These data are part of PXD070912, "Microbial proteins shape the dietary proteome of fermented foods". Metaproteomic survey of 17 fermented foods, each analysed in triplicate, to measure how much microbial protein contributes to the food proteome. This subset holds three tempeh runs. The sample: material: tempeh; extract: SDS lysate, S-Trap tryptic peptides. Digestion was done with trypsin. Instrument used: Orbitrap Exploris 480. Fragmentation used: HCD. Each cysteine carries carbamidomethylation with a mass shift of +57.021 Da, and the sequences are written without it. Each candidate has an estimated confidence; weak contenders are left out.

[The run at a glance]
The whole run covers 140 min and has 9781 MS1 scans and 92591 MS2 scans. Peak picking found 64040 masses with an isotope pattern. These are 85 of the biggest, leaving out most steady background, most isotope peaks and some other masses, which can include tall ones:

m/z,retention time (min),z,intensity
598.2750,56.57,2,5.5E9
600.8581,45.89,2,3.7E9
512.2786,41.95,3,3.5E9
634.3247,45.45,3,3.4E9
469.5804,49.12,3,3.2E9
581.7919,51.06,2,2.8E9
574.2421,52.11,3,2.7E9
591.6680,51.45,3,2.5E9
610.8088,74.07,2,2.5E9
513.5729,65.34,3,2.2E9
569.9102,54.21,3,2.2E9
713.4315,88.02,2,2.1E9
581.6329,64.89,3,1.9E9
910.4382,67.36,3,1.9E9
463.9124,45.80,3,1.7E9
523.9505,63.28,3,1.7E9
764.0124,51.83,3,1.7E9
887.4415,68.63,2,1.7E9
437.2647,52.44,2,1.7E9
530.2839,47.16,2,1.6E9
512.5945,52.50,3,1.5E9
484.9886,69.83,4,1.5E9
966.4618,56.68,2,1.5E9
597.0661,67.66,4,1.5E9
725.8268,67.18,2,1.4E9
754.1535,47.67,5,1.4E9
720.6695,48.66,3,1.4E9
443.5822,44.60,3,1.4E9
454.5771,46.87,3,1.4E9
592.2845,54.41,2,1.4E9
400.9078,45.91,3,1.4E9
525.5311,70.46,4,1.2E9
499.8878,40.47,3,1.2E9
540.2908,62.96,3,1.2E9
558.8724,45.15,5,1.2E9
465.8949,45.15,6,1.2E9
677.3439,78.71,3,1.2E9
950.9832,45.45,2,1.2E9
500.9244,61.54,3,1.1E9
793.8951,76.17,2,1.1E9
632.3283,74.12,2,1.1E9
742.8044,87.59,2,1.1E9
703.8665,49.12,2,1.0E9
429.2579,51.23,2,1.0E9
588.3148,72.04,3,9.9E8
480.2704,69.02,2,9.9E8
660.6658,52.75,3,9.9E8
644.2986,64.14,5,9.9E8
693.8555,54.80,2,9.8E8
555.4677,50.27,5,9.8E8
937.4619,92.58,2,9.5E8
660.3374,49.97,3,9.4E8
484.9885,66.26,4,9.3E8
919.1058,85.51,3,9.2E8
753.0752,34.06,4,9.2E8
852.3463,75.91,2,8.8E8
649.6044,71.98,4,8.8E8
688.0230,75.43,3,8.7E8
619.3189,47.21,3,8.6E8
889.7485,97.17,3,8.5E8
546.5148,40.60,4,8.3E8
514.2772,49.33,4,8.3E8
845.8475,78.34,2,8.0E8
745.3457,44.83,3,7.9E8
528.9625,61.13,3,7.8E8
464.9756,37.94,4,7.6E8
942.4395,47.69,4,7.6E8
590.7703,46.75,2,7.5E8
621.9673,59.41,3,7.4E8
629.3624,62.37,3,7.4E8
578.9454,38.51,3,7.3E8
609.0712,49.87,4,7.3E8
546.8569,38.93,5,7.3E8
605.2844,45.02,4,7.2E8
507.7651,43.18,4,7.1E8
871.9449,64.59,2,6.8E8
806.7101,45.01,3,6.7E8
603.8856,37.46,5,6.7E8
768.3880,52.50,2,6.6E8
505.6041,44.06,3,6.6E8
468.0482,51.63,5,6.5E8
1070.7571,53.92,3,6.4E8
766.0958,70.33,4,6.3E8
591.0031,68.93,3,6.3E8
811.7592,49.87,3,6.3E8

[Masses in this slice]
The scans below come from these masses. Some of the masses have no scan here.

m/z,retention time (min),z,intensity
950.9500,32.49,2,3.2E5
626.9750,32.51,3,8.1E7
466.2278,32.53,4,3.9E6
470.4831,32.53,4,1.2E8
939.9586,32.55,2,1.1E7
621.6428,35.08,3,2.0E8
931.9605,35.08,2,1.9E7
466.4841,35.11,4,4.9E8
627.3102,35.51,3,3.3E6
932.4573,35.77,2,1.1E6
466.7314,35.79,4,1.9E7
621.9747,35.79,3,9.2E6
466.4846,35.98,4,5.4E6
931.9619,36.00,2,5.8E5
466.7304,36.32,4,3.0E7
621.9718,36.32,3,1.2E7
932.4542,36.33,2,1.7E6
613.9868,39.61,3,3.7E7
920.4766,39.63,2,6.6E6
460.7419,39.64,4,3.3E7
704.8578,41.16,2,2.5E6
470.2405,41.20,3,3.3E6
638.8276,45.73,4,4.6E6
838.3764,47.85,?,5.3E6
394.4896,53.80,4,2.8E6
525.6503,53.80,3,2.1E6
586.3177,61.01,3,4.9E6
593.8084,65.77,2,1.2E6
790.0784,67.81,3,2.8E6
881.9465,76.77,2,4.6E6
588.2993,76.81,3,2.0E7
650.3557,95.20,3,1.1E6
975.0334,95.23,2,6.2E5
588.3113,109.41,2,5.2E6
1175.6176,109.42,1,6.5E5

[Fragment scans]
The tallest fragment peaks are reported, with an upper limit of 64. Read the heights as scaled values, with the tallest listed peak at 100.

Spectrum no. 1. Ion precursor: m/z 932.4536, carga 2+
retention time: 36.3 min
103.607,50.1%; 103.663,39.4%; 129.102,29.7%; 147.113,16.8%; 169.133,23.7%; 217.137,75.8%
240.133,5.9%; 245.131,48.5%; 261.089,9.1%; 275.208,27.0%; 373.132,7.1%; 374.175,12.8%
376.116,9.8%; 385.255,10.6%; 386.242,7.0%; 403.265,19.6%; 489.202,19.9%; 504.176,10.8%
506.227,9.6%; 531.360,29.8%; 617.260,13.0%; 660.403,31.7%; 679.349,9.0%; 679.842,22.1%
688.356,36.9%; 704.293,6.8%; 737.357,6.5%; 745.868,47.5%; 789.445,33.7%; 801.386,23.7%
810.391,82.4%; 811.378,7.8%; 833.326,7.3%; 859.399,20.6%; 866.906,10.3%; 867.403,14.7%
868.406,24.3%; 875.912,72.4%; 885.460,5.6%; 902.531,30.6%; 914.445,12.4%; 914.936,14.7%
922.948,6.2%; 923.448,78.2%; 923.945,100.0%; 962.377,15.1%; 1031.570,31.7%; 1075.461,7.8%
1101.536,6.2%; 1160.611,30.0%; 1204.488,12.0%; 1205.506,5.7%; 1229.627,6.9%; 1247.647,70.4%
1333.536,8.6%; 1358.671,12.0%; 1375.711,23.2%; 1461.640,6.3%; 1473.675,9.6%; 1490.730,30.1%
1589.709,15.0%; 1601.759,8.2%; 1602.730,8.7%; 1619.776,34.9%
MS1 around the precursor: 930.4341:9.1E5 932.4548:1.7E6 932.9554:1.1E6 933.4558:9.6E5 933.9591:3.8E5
Likeliest peptide: IMEN[Deamidated]QSEELEEKQKK
Match probability: 99%
Could also be: none in contention
Interpreted peaks:
129.102 y1-H2O+
147.113 y1+
217.137 a2+
245.131 b2+
261.089 internal ME
275.208 y2+
373.132 internal EN[Deamidated]Q
374.175 b3+
376.116 internal MEN[Deamidated]
385.255 y3-H2O+
386.242 y3-NH3+
403.265 y3+
489.202 b4+
504.176 internal MEN[Deamidated]Q
531.360 y4+
617.260 b5+
660.403 y5+
679.349 y11-H2O++
679.842 y11-NH3++
688.356 y11++
704.293 b6+
737.357 y12-NH3++
745.868 y12++
789.445 y6+
801.386 y13-H2O++
810.391 y13++
833.326 b7+
859.399 b14++
866.906 y14-H2O++
867.403 y14-NH3++
875.912 y14++
902.531 y7+
923.448 parent-H2O++
923.945 parent-NH3++
962.377 b8+
1031.570 y8+
1075.461 b9+
1160.611 y9+
1229.627 y10-H2O+
1247.647 y10+
1333.536 b11+
1358.671 y11-NH3+
1375.711 y11+
1461.640 b12+
1490.730 y12+
1589.709 b13+
1601.759 y13-H2O+
1619.776 y13+

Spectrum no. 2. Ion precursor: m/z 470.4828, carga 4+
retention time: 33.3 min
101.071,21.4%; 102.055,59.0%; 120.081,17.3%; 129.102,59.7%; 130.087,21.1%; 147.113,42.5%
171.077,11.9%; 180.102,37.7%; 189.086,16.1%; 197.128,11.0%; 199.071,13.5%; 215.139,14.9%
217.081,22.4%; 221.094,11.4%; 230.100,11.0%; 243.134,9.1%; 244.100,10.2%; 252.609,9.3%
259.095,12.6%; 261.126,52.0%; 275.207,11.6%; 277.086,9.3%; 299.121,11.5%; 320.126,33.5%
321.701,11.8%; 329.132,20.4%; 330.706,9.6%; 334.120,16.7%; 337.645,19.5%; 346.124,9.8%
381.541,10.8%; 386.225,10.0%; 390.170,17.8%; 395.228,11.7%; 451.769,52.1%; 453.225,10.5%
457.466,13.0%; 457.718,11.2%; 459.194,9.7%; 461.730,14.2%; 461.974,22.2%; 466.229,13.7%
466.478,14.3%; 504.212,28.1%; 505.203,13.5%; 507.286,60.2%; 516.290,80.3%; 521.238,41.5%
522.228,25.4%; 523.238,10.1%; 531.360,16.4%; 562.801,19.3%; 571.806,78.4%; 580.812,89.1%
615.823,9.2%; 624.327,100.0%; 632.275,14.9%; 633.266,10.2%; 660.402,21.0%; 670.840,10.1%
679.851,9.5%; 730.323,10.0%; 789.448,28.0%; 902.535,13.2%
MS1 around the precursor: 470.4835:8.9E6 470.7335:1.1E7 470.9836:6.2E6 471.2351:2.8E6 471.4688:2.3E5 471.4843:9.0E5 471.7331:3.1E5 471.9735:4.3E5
Relative to scan 1, the neutral mass is about 15.01 Da heavier. Shared peaks include scan 1's y1+, y2+, y4+, y5+, y6+ and y7+. Shifted by that mass: that scan's b4+ to 504.212, b5+ to 632.275.
Likeliest peptide: IM[Oxidation]ENQSEELEEKQKK
Match probability: 99%
Could also be: none in contention
Interpreted peaks:
101.071 imm Q
102.055 imm E
129.102 y1-H2O+
130.087 y1-NH3+
147.113 y1+
189.086 internal SE-CO
197.128 b2-CH4SO+
199.071 internal SE-H2O
215.139 internal EL-CO
217.081 internal SE
243.134 internal EL
259.095 internal EE
261.126 b2+
275.207 y2+
277.086 internal M[Oxidation]E
321.701 y5-H2O++
330.706 y5++
346.124 internal SEE
386.225 y6-H2O++
390.170 b3+
395.228 y6++
451.769 y7++
466.229 parent-NH3++++
466.478 parent-NH3++++ isotope
504.212 b4+
507.286 y8-H2O++
516.290 y8++
531.360 y4+
571.806 y9-H2O++
580.812 y9++
624.327 y10++
632.275 b5+
660.402 y5+
679.851 y11-NH3++
730.323 b12-NH3++
789.448 y6+
902.535 y7+

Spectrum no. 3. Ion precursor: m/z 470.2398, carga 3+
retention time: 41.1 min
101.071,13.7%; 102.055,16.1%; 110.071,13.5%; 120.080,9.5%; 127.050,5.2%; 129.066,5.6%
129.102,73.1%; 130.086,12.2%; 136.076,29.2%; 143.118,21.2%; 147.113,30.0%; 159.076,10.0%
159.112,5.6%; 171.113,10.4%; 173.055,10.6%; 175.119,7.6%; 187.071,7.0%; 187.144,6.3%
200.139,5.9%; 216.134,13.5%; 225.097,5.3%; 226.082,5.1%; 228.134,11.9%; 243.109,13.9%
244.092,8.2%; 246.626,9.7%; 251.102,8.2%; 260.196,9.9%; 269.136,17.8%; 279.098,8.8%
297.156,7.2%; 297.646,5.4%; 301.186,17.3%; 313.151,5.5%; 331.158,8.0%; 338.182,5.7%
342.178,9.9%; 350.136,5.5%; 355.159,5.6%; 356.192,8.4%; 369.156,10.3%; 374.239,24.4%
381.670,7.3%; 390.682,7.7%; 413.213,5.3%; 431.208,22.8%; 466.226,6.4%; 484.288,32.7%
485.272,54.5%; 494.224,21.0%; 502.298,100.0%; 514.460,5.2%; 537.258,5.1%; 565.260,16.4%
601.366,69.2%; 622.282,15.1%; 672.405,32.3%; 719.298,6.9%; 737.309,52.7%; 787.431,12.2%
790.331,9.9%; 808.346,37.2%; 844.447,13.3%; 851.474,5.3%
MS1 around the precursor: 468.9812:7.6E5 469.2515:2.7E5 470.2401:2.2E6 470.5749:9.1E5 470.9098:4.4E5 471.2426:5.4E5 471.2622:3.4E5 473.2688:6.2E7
Likeliest peptide: SKDYAGDAVQNIK
Match probability: 99%
Could also be: none in contention
Interpreted peaks:
101.071 imm Q
129.066 internal AG
129.102 y1-H2O+
130.086 y1-NH3+
136.076 imm Y
143.118 internal AV-CO
147.113 y1+
159.076 internal DA-CO
171.113 internal AV
173.055 internal GD
187.071 internal DA
200.139 internal VQ-CO
216.134 b2+
228.134 internal VQ
243.109 internal QN
244.092 internal AGD
251.102 internal DY-CO
260.196 y2+
279.098 internal DY
301.186 y5++
313.151 b3-H2O+
331.158 b3+
342.178 internal VQN
350.136 internal DYA
356.192 internal QNI
369.156 b7++
374.239 y3+
413.213 internal AVQN
466.226 a4+
484.288 y4-H2O+
485.272 y4-NH3+
494.224 b4+
502.298 y4+
565.260 b5+
601.366 y5+
622.282 b6+
672.405 y6+
719.298 b7-H2O+
737.309 b7+
787.431 y7+
790.331 b8-H2O+
808.346 b8+
844.447 y8+

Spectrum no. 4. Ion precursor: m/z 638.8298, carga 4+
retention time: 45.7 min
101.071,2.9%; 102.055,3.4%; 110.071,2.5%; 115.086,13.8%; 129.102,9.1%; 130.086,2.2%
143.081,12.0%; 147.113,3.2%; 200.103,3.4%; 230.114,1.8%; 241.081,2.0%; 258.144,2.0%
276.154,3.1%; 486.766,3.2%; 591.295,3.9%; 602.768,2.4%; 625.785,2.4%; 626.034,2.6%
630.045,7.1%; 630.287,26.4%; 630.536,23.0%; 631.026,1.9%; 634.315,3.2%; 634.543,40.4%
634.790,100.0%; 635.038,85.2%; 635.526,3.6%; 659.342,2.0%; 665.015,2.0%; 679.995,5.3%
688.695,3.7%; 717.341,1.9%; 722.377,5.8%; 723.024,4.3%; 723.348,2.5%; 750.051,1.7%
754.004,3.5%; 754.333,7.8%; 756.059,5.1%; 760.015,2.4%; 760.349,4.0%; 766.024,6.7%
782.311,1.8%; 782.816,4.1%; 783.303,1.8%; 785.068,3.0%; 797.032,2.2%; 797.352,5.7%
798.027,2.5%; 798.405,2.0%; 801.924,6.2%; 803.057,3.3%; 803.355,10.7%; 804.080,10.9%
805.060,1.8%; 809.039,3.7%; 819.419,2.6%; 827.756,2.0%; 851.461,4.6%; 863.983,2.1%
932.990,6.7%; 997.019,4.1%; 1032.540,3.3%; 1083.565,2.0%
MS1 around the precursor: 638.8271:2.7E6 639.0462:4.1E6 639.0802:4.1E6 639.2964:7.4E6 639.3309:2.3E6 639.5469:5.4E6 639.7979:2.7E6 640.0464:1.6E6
Likeliest peptide: AAGSTTAQYVGEKAAQAKDATVQTGK
Match probability: 99%
Could also be: none in contention
Interpreted peaks:
101.071 imm Q
102.055 imm E
115.086 a2+
129.102 y1-H2O+
130.086 y1-NH3+
143.081 b2+
147.113 y1+
200.103 b3+
258.144 y5-NH3++
665.015 y19+++
688.695 y20+++
722.377 y21+++
750.051 b23+++
756.059 y22+++
785.068 y23+++
801.924 y16++
804.080 y24+++
819.419 y8+
827.756 y25+++
851.461 y17++
932.990 y18++
997.019 y19++
1032.540 y20++

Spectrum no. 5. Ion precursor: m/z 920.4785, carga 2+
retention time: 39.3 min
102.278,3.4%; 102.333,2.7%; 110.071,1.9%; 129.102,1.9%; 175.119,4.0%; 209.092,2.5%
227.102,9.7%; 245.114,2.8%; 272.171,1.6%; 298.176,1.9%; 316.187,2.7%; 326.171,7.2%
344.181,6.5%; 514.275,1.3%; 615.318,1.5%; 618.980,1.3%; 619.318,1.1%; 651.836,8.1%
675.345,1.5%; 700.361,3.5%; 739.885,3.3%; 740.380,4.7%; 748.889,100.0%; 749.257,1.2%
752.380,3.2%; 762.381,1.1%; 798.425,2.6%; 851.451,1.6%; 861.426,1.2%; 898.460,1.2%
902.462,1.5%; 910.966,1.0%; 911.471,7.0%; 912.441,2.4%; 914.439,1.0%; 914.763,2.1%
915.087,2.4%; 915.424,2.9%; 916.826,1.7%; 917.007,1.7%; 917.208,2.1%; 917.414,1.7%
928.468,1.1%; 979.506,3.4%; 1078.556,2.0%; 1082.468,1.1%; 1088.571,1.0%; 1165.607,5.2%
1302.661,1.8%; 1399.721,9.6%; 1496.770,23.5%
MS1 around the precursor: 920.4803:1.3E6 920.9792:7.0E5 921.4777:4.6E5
Likeliest peptide: [Acetyl]-TTVPPHSVQVHTTTHR
Match probability: 99%
Could also be: none in contention
Interpreted peaks:
110.071 imm H
175.119 y1+
227.102 b2-H2O+
245.114 b2+
298.176 internal TVP
316.187 a3+
326.171 b3-H2O+
344.181 b3+
514.275 y4+
615.318 y5+
651.836 y11++
675.345 b6+
700.361 y12++
739.885 y13-H2O++
740.380 y13-NH3++
748.889 y13++
752.380 y6+
762.381 b7+
798.425 y14++
851.451 y7+
911.471 parent-H2O++
979.506 y8+
1088.571 b10+
1165.607 y10+
1302.661 y11+
1399.721 y12+
1496.770 y13+

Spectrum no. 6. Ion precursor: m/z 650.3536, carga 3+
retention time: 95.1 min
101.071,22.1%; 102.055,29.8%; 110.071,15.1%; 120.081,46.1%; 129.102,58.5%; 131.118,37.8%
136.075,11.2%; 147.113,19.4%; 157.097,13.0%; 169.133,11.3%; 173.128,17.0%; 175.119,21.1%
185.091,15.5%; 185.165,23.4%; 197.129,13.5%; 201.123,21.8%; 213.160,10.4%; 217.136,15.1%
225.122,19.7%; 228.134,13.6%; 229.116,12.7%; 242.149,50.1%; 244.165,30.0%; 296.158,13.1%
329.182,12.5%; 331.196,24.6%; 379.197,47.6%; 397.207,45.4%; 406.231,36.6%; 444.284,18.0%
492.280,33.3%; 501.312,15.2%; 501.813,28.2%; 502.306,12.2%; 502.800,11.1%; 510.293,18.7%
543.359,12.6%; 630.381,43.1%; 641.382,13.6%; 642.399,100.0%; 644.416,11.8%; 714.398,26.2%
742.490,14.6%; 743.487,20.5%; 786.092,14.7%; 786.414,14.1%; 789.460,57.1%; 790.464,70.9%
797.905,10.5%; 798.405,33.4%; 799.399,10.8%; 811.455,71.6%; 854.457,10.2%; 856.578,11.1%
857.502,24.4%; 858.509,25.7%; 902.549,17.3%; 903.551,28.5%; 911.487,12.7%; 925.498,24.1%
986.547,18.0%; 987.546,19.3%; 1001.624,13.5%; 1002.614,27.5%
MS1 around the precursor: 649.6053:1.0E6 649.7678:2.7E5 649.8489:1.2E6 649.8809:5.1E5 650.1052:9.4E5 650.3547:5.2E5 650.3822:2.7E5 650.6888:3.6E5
Likeliest peptide: VLQNDIDLLNPPVELEK
Match probability: 90%
Could also be: none in contention
Interpreted peaks:
101.071 imm Q
102.055 imm E
129.102 y1-H2O+
147.113 y1+
185.165 a2+
213.160 b2+
406.231 y7++
714.398 y6+
798.405 b7+
811.455 y7+
911.487 b8+
925.498 y8+
Probable co-eluting peptide: LQSPDDERKQIVTVEGGLSVISPK (4+), giving b2+ 242.149, y2+ 244.165, b3+ 329.182, y3+ 331.196, y4+ 444.284, y6+ 630.381, y10+ 986.547

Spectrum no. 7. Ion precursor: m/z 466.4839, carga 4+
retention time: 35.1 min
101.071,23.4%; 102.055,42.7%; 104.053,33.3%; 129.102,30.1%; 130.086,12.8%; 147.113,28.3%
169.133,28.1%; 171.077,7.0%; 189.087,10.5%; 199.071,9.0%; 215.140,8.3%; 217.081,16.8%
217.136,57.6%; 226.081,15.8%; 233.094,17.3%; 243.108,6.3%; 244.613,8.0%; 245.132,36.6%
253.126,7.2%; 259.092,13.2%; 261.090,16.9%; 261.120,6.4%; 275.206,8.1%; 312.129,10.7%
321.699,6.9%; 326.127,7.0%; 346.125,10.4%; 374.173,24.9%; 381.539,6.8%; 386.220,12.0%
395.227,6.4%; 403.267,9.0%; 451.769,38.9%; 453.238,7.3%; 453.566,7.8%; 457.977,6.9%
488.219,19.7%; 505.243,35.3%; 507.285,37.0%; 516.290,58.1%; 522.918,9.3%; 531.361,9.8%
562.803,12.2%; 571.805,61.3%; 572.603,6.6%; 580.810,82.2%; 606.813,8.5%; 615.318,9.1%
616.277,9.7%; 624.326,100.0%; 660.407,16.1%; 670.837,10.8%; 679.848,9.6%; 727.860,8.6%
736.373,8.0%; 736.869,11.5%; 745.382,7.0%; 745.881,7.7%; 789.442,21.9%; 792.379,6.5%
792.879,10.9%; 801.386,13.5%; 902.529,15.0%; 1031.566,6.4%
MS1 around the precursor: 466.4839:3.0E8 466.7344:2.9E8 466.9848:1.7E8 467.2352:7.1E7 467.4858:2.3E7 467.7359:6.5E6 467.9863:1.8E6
Relative to scan 1, the neutral mass is about 0.99 Da lighter. The peaks in common include that scan's y1+, y2+, y3+, y4+, y5+, y6+, y7+ and y8+. Moved by the same mass, divided by the ion's charge: that scan's b4+ to 488.219, b5+ to 616.277, y12++ to 745.382.
Likeliest peptide: IMENQSEELEEKQKK
Match probability: 99%
Could also be: none in contention
Interpreted peaks:
101.071 imm Q
102.055 imm E
104.053 imm M
129.102 y1-H2O+
130.086 y1-NH3+
147.113 y1+
189.087 internal SE-CO
199.071 internal SE-H2O
217.081 internal SE
217.136 a2+
233.094 internal ME-CO
243.108 internal NQ
245.132 b2+
259.092 internal EE
261.090 internal ME
275.206 y2+
321.699 y5-H2O++
346.125 internal SEE
374.173 b3+
386.220 y6-H2O++
395.227 y6++
403.267 y3+
451.769 y7++
488.219 b4+
507.285 y8-H2O++
516.290 y8++
531.361 y4+
571.805 y9-H2O++
580.810 y9++
615.318 y10-H2O++
616.277 b5+
624.326 y10++
660.407 y5+
679.848 y11-NH3++
736.373 y12-H2O++
736.869 y12-NH3++
745.382 y12++
745.881 y12++ isotope
789.442 y6+
801.386 y13-NH3++
902.529 y7+
1031.566 y8+

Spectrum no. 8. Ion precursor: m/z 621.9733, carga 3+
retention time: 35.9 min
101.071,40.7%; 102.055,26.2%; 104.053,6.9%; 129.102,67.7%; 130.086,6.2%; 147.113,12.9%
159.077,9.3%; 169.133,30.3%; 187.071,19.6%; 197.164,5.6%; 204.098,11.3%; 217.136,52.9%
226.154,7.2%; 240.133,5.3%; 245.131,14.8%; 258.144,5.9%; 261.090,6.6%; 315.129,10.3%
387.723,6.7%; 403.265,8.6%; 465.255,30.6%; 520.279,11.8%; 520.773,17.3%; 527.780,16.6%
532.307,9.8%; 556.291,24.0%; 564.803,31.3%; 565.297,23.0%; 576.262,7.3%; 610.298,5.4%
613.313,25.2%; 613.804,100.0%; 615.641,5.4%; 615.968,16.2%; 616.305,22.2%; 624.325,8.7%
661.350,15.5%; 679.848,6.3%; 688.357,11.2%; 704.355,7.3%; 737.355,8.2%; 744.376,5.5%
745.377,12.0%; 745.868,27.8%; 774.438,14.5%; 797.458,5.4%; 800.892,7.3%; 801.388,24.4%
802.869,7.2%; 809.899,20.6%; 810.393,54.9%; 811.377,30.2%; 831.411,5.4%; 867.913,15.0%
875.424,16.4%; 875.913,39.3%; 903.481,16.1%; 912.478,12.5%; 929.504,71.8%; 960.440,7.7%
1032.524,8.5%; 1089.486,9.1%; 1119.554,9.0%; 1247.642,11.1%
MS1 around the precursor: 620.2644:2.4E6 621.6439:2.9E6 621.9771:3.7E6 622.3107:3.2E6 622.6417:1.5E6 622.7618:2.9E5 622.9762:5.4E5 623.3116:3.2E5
The same neutral mass as scan 1, at another charge and at about the same time. The peaks in common include that scan's b2+, y1+, y3+, y10+, y11++, y12++, y13++ and y14++.
Likeliest peptide: IMEN[Deamidated]QSEELEEKQKK
Match probability: 90%
Could also be: none in contention
Interpreted peaks:
101.071 imm Q
102.055 imm E
104.053 imm M
129.102 y1-H2O+
130.086 y1-NH3+
147.113 y1+
217.136 a2+
245.131 b2+
403.265 y3+
615.968 parent-H2O+++
616.305 parent-H2O+++ isotope
624.325 y10++
679.848 y11-NH3++
688.357 y11++
737.355 y12-NH3++
745.868 y12++
801.388 y13-H2O++
810.393 y13++
875.913 y14++
1247.642 y10+

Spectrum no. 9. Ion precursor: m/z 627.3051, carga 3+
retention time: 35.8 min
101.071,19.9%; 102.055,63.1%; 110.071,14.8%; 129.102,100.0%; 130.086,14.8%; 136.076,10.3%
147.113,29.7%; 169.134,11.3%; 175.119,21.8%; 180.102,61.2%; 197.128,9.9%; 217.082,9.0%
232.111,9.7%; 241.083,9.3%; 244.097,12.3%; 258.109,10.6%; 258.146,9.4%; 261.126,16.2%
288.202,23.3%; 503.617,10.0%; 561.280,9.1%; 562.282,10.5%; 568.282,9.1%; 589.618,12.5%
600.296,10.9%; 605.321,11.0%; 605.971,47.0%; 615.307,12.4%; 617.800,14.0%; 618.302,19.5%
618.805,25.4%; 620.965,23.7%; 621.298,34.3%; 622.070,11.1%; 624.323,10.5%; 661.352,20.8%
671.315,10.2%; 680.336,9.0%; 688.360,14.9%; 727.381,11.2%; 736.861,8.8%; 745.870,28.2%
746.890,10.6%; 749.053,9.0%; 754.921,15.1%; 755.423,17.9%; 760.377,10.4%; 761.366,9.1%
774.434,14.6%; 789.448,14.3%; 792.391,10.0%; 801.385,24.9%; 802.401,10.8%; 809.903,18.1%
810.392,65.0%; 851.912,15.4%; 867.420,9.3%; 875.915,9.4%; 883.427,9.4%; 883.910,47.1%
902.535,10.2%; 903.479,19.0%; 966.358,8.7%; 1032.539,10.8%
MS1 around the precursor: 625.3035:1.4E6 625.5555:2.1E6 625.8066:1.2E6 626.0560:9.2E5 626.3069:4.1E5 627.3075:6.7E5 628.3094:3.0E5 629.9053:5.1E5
Relative to scan 2, the neutral mass is about 0.99 Da heavier. Shared peaks include scan 2's b2+, y1+, y6+, y7+ and y10++.
Likeliest peptide: IM[Oxidation]EN[Deamidated]QSEELEEKQKK
Match probability: 95%
Could also be: none in contention
Interpreted peaks:
101.071 imm Q
102.055 imm E
129.102 y1-H2O+
130.086 y1-NH3+
147.113 y1+
197.128 b2-CH4SO+
261.126 b2+
605.971 parent-CH4SO+++
621.298 parent-H2O+++
624.323 y10++
688.360 y11++
736.861 y12-H2O++
745.870 y12++
789.448 y6+
801.385 y13-H2O++
810.392 y13++
851.912 y14-CH4SO++
883.910 y14++
902.535 y7+

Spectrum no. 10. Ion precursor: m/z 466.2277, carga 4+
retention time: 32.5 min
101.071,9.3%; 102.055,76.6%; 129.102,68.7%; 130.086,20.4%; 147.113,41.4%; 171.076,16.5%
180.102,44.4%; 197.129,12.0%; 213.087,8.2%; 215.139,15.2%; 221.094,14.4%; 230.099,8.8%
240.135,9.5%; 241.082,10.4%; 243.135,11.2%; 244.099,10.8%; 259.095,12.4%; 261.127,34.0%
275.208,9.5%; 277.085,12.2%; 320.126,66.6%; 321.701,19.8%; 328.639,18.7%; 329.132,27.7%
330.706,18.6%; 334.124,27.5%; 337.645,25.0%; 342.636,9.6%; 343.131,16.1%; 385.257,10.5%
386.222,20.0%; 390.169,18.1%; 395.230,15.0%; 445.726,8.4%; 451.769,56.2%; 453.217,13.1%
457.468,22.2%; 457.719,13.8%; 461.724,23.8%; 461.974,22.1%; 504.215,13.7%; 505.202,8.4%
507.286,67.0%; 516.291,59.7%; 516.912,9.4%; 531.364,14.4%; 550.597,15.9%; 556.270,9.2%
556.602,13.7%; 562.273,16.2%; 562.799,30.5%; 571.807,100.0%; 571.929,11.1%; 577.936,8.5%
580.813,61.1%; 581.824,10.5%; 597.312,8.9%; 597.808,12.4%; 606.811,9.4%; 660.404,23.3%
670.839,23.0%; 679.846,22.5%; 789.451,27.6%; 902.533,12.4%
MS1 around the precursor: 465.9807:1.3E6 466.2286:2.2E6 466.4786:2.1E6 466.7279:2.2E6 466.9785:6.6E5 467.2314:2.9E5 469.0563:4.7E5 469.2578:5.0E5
Relative to scan 2, the neutral mass is about 17.02 Da lighter. Shared peaks include scan 2's y5+, y5++, y6+, y6++, y7+, y7++, y8++ and y9++.
Likeliest peptide: IM[Oxidation]ENQ[Ammonia-loss]SEELEEKQKK
Match probability: 70%
Could also be: other (confidence 30%)
Interpreted peaks:
101.071 imm Q
102.055 imm E
129.102 y1-H2O+
130.086 y1-NH3+
147.113 y1+
197.129 b2-CH4SO+
215.139 internal EL-CO
241.082 internal EE-H2O
243.135 internal EL
259.095 internal EE
261.127 b2+
275.208 y2+
277.085 internal M[Oxidation]E
321.701 y5-H2O++
330.706 y5++
385.257 y3-H2O+
386.222 y6-H2O++
390.169 b3+
395.230 y6++
451.769 y7++
461.724 parent-H2O++++
461.974 parent-NH3++++
504.215 b4+
507.286 y8-H2O++
516.291 y8++
531.364 y4+
571.807 y9-H2O++
580.813 y9++
660.404 y5+
670.839 y11-H2O++
679.846 y11++
789.451 y6+
902.533 y7+

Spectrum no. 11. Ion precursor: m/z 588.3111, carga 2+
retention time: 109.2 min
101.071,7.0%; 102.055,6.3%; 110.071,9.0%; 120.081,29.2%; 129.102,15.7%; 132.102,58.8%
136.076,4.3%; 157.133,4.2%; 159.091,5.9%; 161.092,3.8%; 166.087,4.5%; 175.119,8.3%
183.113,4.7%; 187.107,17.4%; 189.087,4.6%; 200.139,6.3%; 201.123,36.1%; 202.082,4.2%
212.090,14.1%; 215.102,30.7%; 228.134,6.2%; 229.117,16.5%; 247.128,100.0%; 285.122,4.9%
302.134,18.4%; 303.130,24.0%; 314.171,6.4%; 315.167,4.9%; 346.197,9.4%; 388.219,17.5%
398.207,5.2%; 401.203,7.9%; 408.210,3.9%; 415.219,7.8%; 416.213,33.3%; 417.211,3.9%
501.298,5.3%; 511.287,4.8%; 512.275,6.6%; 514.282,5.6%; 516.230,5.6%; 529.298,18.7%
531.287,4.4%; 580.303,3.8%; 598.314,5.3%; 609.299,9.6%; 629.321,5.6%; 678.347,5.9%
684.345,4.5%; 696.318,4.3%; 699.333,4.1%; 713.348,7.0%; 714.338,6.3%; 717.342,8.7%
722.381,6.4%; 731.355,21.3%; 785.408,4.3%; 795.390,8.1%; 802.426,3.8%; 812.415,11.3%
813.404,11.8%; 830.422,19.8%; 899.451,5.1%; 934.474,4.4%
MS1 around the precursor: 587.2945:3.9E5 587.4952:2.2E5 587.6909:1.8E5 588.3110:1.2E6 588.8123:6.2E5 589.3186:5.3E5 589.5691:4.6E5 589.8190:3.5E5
Likeliest peptide: TSNILSDVVDL
Match probability: 99%
Could also be: none in contention
Interpreted peaks:
132.102 y1+
161.092 a2+
183.113 internal LS-H2O
187.107 internal DV-CO
189.087 b2+
200.139 internal NI-CO
201.123 internal LS
202.082 internal SN
215.102 internal DV
228.134 internal NI
229.117 y2-H2O+
247.128 y2+
285.122 b3-H2O+
302.134 internal SDV
303.130 b3+
314.171 internal DVV
315.167 internal SNI
346.197 y3+
388.219 a4+
398.207 b4-H2O+
401.203 internal SDVV
415.219 internal LSDV
416.213 b4+
511.287 b5-H2O+
512.275 b5-NH3+
529.298 b5+
598.314 b6-H2O+
713.348 b7-H2O+
731.355 b7+
802.426 a8+
812.415 b8-H2O+
813.404 b8-NH3+
830.422 b8+

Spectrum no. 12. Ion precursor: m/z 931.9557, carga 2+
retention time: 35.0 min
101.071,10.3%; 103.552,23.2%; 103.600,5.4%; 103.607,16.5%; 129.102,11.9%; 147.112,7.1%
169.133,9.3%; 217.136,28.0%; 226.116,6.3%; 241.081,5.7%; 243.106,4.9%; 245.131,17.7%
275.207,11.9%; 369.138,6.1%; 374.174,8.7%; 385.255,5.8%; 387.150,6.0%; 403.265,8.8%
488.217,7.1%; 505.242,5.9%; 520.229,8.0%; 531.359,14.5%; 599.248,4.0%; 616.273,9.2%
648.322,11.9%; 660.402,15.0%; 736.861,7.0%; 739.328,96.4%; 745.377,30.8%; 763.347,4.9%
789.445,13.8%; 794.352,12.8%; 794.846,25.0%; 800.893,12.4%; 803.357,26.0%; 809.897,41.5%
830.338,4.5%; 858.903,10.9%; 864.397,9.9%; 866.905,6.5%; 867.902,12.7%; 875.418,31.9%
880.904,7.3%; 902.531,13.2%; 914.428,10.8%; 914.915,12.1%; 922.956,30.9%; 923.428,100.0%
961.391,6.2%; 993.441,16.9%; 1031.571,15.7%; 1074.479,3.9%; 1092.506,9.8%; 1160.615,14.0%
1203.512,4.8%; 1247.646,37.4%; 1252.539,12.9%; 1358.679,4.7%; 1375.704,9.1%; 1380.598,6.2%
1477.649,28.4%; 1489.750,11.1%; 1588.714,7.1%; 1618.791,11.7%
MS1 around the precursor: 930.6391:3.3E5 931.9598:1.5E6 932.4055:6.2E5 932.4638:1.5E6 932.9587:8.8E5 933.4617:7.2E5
Same neutral mass as scan 7, in a different charge state and at about the same time. The peaks in common include scan 7's y2+, y3+, y4+, y5+, y6+, y7+, y8+ and y12++.
Likeliest peptide: IMENQSEELEEKQKK
Match probability: 90%
Could also be: none in contention
Interpreted peaks:
101.071 imm Q
129.102 y1-H2O+
147.112 y1+
217.136 a2+
243.106 internal NQ
245.131 b2+
275.207 y2+
374.174 b3+
385.255 y3-H2O+
403.265 y3+
488.217 b4+
531.359 y4+
599.248 b5-NH3+
616.273 b5+
660.402 y5+
736.861 y12-NH3++
745.377 y12++
789.445 y6+
800.893 y13-H2O++
809.897 y13++
858.903 b14++
866.905 y14-NH3++
875.418 y14++
902.531 y7+
922.956 parent-H2O++
961.391 b8+
1031.571 y8+
1074.479 b9+
1160.615 y9+
1203.512 b10+
1247.646 y10+
1358.679 y11-NH3+
1375.704 y11+
1489.750 y12+
1588.714 b13+
1618.791 y13+

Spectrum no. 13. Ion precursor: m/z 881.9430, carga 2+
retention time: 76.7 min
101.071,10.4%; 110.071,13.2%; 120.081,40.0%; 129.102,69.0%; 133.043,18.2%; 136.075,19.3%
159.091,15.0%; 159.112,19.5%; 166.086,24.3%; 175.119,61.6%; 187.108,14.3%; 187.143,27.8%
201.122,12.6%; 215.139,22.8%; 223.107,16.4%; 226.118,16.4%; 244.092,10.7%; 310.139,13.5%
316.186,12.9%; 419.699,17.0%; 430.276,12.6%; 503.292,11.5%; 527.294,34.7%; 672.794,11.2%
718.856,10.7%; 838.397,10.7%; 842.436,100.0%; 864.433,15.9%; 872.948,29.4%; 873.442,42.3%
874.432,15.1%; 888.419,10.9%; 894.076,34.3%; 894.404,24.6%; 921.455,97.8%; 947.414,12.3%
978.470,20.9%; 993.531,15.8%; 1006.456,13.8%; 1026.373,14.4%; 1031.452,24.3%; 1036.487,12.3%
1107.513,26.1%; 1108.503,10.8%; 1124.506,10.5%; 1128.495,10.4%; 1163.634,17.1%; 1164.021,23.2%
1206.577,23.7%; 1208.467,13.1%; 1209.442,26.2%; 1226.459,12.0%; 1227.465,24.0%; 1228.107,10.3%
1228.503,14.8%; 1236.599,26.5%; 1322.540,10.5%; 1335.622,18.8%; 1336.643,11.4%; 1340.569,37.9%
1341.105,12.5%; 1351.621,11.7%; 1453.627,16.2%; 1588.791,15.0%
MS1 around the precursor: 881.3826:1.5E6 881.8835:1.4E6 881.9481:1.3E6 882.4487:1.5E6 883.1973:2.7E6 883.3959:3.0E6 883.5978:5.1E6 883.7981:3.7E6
Likeliest peptide: LAARDTVDGWFNIER
Match probability: 90%
Could also be: none in contention
Interpreted peaks:
120.081 imm F
159.091 imm W
175.119 y1+
527.294 b5+
842.436 b8+
864.433 y6+
872.948 parent-H2O++
873.442 parent-NH3++
921.455 y7+
1036.487 y8+
1236.599 y10+
1351.621 y11+
1588.791 b14+

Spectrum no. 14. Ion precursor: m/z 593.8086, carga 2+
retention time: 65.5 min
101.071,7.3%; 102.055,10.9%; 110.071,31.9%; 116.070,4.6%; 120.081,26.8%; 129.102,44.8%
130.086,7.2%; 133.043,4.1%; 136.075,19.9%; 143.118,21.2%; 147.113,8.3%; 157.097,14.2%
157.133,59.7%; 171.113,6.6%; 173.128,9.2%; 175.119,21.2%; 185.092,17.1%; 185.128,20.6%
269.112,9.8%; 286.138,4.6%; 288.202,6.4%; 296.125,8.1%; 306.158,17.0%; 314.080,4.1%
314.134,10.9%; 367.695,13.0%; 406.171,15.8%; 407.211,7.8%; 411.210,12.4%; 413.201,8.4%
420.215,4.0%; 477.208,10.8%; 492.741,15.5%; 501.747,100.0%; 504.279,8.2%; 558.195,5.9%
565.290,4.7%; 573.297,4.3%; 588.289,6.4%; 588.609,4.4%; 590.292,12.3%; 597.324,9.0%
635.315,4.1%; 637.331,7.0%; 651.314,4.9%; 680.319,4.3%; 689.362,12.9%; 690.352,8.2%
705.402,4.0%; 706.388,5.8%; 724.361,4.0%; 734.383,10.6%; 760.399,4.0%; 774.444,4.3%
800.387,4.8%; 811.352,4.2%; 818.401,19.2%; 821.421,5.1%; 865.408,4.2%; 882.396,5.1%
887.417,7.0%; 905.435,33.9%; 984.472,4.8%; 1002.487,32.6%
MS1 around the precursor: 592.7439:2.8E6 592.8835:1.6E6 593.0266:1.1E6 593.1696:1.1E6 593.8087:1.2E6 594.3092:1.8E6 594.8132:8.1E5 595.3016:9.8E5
Likeliest peptide: AIPSEVLAHSY
Match probability: 99%
Could also be: none in contention
Interpreted peaks:
102.055 imm E
110.071 imm H
136.075 imm Y
157.097 internal PS-CO
157.133 a2+
185.092 internal PS
185.128 b2+
269.112 y2+
296.125 internal PSE-H2O
314.134 internal PSE
406.171 y3+
413.201 internal PSEV
477.208 y4+
492.741 y9-H2O++
501.747 y9++
590.292 y5+
597.324 b6+
689.362 y6+
800.387 y7-H2O+
818.401 y7+
887.417 y8-H2O+
905.435 y8+
984.472 y9-H2O+
1002.487 y9+

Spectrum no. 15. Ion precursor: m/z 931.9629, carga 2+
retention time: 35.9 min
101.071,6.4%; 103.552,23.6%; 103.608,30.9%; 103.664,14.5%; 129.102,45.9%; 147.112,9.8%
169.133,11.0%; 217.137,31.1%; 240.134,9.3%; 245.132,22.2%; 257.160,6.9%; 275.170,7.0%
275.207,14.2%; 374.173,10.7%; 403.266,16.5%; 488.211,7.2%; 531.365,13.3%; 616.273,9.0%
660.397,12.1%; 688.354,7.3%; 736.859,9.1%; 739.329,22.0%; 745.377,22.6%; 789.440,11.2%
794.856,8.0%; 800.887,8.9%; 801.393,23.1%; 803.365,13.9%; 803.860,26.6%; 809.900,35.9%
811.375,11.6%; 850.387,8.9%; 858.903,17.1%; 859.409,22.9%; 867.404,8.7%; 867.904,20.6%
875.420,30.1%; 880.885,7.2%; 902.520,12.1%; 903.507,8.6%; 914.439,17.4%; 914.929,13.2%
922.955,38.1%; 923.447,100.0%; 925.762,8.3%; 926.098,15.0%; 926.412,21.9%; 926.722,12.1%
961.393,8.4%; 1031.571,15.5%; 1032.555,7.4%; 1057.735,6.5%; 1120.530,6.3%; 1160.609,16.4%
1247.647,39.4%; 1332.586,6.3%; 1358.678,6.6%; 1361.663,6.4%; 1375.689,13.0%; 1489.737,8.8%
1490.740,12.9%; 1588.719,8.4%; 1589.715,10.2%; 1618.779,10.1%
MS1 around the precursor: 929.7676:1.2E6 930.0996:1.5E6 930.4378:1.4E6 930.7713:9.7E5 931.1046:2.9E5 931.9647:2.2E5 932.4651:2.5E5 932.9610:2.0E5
The same neutral mass as scan 7, at another charge. Recurring here: that scan's y2+, y3+, y4+, y5+, y6+, y7+, y8+ and y12++.
Likeliest peptide: IMENQSEELEEKQKK
Match probability: 99%
Could also be: none in contention
Interpreted peaks:
101.071 imm Q
129.102 y1-H2O+
147.112 y1+
217.137 a2+
245.132 b2+
257.160 internal KQ
275.207 y2+
374.173 b3+
403.266 y3+
488.211 b4+
531.365 y4+
616.273 b5+
660.397 y5+
688.354 y11++
736.859 y12-NH3++
745.377 y12++
789.440 y6+
794.856 b13++
800.887 y13-H2O++
801.393 y13-NH3++
809.900 y13++
850.387 b14-NH3++
858.903 b14++
859.409 b14++ isotope
875.420 y14++
902.520 y7+
922.955 parent-H2O++
923.447 parent-NH3++
961.393 b8+
1031.571 y8+
1160.609 y9+
1247.647 y10+
1332.586 b11+
1358.678 y11-NH3+
1375.689 y11+
1489.737 y12+
1490.740 y12+ isotope
1588.719 b13+
1589.715 b13+ isotope
1618.779 y13+

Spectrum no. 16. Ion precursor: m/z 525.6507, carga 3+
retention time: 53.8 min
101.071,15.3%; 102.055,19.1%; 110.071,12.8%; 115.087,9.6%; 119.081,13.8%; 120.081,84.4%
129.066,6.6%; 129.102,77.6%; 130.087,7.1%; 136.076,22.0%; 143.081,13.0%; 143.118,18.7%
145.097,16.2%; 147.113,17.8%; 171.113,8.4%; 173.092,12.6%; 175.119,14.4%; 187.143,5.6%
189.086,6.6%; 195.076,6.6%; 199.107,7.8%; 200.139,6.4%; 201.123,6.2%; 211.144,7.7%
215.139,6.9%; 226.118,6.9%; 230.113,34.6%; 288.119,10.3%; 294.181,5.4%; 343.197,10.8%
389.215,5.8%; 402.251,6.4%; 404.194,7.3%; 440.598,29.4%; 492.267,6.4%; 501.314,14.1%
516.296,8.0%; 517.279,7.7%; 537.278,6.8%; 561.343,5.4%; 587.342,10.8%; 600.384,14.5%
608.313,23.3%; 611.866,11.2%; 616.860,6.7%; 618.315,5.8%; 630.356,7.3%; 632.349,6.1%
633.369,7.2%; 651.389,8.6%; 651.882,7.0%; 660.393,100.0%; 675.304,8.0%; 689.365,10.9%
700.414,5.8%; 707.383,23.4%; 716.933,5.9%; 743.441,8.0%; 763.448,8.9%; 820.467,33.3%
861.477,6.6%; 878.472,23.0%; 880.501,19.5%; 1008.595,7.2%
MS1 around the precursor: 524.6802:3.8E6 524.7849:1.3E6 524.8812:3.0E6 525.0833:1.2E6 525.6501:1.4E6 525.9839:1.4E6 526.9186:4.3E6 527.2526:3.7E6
Likeliest peptide: AAIPTIKHLIQNGAK
Match probability: 99%
Could also be: none in contention
Interpreted peaks:
101.071 imm Q
110.071 imm H
115.087 a2+
129.102 y1-H2O+
130.087 y1-NH3+
143.081 b2+
147.113 y1+
200.139 y2-H2O+
201.123 y2-NH3+
389.215 y4+
440.598 y12+++
561.343 y10++
611.866 y11++
630.356 y6+
651.389 y12-H2O++
651.882 y12-NH3++
660.393 y12++
716.933 y13++
743.441 y7+
880.501 y8+
1008.595 y9+

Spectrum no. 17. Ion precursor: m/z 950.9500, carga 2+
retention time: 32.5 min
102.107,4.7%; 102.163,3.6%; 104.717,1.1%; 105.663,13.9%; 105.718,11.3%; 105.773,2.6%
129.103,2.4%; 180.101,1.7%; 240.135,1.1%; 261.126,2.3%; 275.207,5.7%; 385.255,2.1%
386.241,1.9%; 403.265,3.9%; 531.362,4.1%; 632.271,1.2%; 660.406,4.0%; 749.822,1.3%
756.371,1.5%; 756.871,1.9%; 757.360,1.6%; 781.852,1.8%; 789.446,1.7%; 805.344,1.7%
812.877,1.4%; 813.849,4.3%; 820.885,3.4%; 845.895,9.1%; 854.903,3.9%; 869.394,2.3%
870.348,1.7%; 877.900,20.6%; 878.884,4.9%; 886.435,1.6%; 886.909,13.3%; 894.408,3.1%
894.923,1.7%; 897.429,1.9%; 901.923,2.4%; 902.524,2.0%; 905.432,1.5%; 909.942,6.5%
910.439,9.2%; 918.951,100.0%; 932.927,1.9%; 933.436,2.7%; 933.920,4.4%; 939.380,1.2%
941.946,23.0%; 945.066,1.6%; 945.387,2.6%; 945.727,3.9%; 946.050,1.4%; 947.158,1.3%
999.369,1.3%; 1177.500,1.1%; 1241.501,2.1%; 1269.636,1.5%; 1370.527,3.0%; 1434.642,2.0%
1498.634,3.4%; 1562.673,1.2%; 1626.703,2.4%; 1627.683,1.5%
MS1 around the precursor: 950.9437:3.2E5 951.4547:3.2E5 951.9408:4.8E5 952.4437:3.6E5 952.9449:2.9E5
Against scan 2, the neutral mass is about 21.98 Da heavier. Shared peaks include that scan's b2+, b5+, y2+, y4+, y5+, y6+ and y7+.
Likeliest peptide: IM[Oxidation]ENQSEELEEKQKK + a sodium ion in place of a proton (+21.982 Da) (site open)
Match probability: 90%
Could also be: none in contention
Interpreted peaks:
129.103 y1-H2O+
261.126 b2+
275.207 y2+
385.255 y3-H2O+
386.241 y3-NH3+
403.265 y3+
531.362 y4+
632.271 b5+
660.406 y5+
749.822 b12++
756.371 y12++
756.871 y12++ isotope
789.446 y6+
805.344 b13-NH3++
813.849 b13++
820.885 y13++
869.394 b14-NH3++
877.900 b14++
894.408 y14++
902.524 y7+
918.951 parent-CH4SO++
941.946 parent-H2O++
999.369 b8+
1177.500 b10-CH4SO+
1241.501 b10+
1269.636 y10+
1370.527 b11+
1434.642 b12-CH4SO+
1498.634 b12+
1626.703 b13+

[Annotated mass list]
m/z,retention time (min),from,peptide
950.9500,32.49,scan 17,"IM[Oxidation]ENQSEELEEKQKK plus a sodium ion in place of a proton (+21.982 Da), site not determined"
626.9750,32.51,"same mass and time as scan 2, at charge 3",IM[Oxidation]ENQSEELEEKQKK
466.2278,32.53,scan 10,IM[Oxidation]ENQ[Ammonia-loss]SEELEEKQKK (uncertain)
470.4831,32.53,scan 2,IM[Oxidation]ENQSEELEEKQKK
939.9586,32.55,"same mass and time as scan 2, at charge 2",IM[Oxidation]ENQSEELEEKQKK
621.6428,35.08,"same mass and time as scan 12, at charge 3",IMENQSEELEEKQKK
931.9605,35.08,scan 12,IMENQSEELEEKQKK
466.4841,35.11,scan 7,IMENQSEELEEKQKK
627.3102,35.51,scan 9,IM[Oxidation]EN[Deamidated]QSEELEEKQKK
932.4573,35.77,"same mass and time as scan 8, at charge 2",IMEN[Deamidated]QSEELEEKQKK
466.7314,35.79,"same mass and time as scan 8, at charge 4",IMEN[Deamidated]QSEELEEKQKK
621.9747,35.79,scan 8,IMEN[Deamidated]QSEELEEKQKK
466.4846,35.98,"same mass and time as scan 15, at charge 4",IMENQSEELEEKQKK
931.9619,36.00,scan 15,IMENQSEELEEKQKK
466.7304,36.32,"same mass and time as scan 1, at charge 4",IMEN[Deamidated]QSEELEEKQKK
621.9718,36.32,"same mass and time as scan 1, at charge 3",IMEN[Deamidated]QSEELEEKQKK
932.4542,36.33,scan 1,IMEN[Deamidated]QSEELEEKQKK
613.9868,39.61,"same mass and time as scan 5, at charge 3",[Acetyl]-TTVPPHSVQVHTTTHR
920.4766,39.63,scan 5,[Acetyl]-TTVPPHSVQVHTTTHR
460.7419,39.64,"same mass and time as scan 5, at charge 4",[Acetyl]-TTVPPHSVQVHTTTHR
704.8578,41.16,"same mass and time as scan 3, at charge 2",SKDYAGDAVQNIK
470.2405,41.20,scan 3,SKDYAGDAVQNIK
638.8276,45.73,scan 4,AAGSTTAQYVGEKAAQAKDATVQTGK
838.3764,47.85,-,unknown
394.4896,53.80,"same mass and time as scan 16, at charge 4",AAIPTIKHLIQNGAK
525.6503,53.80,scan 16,AAIPTIKHLIQNGAK
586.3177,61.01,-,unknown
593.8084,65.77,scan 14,AIPSEVLAHSY
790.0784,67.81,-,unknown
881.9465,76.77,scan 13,LAARDTVDGWFNIER
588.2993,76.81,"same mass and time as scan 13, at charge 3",LAARDTVDGWFNIER
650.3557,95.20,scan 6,VLQNDIDLLNPPVELEK
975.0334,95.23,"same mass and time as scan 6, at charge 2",VLQNDIDLLNPPVELEK
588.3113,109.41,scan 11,TSNILSDVVDL
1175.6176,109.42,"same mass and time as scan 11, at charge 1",TSNILSDVVDL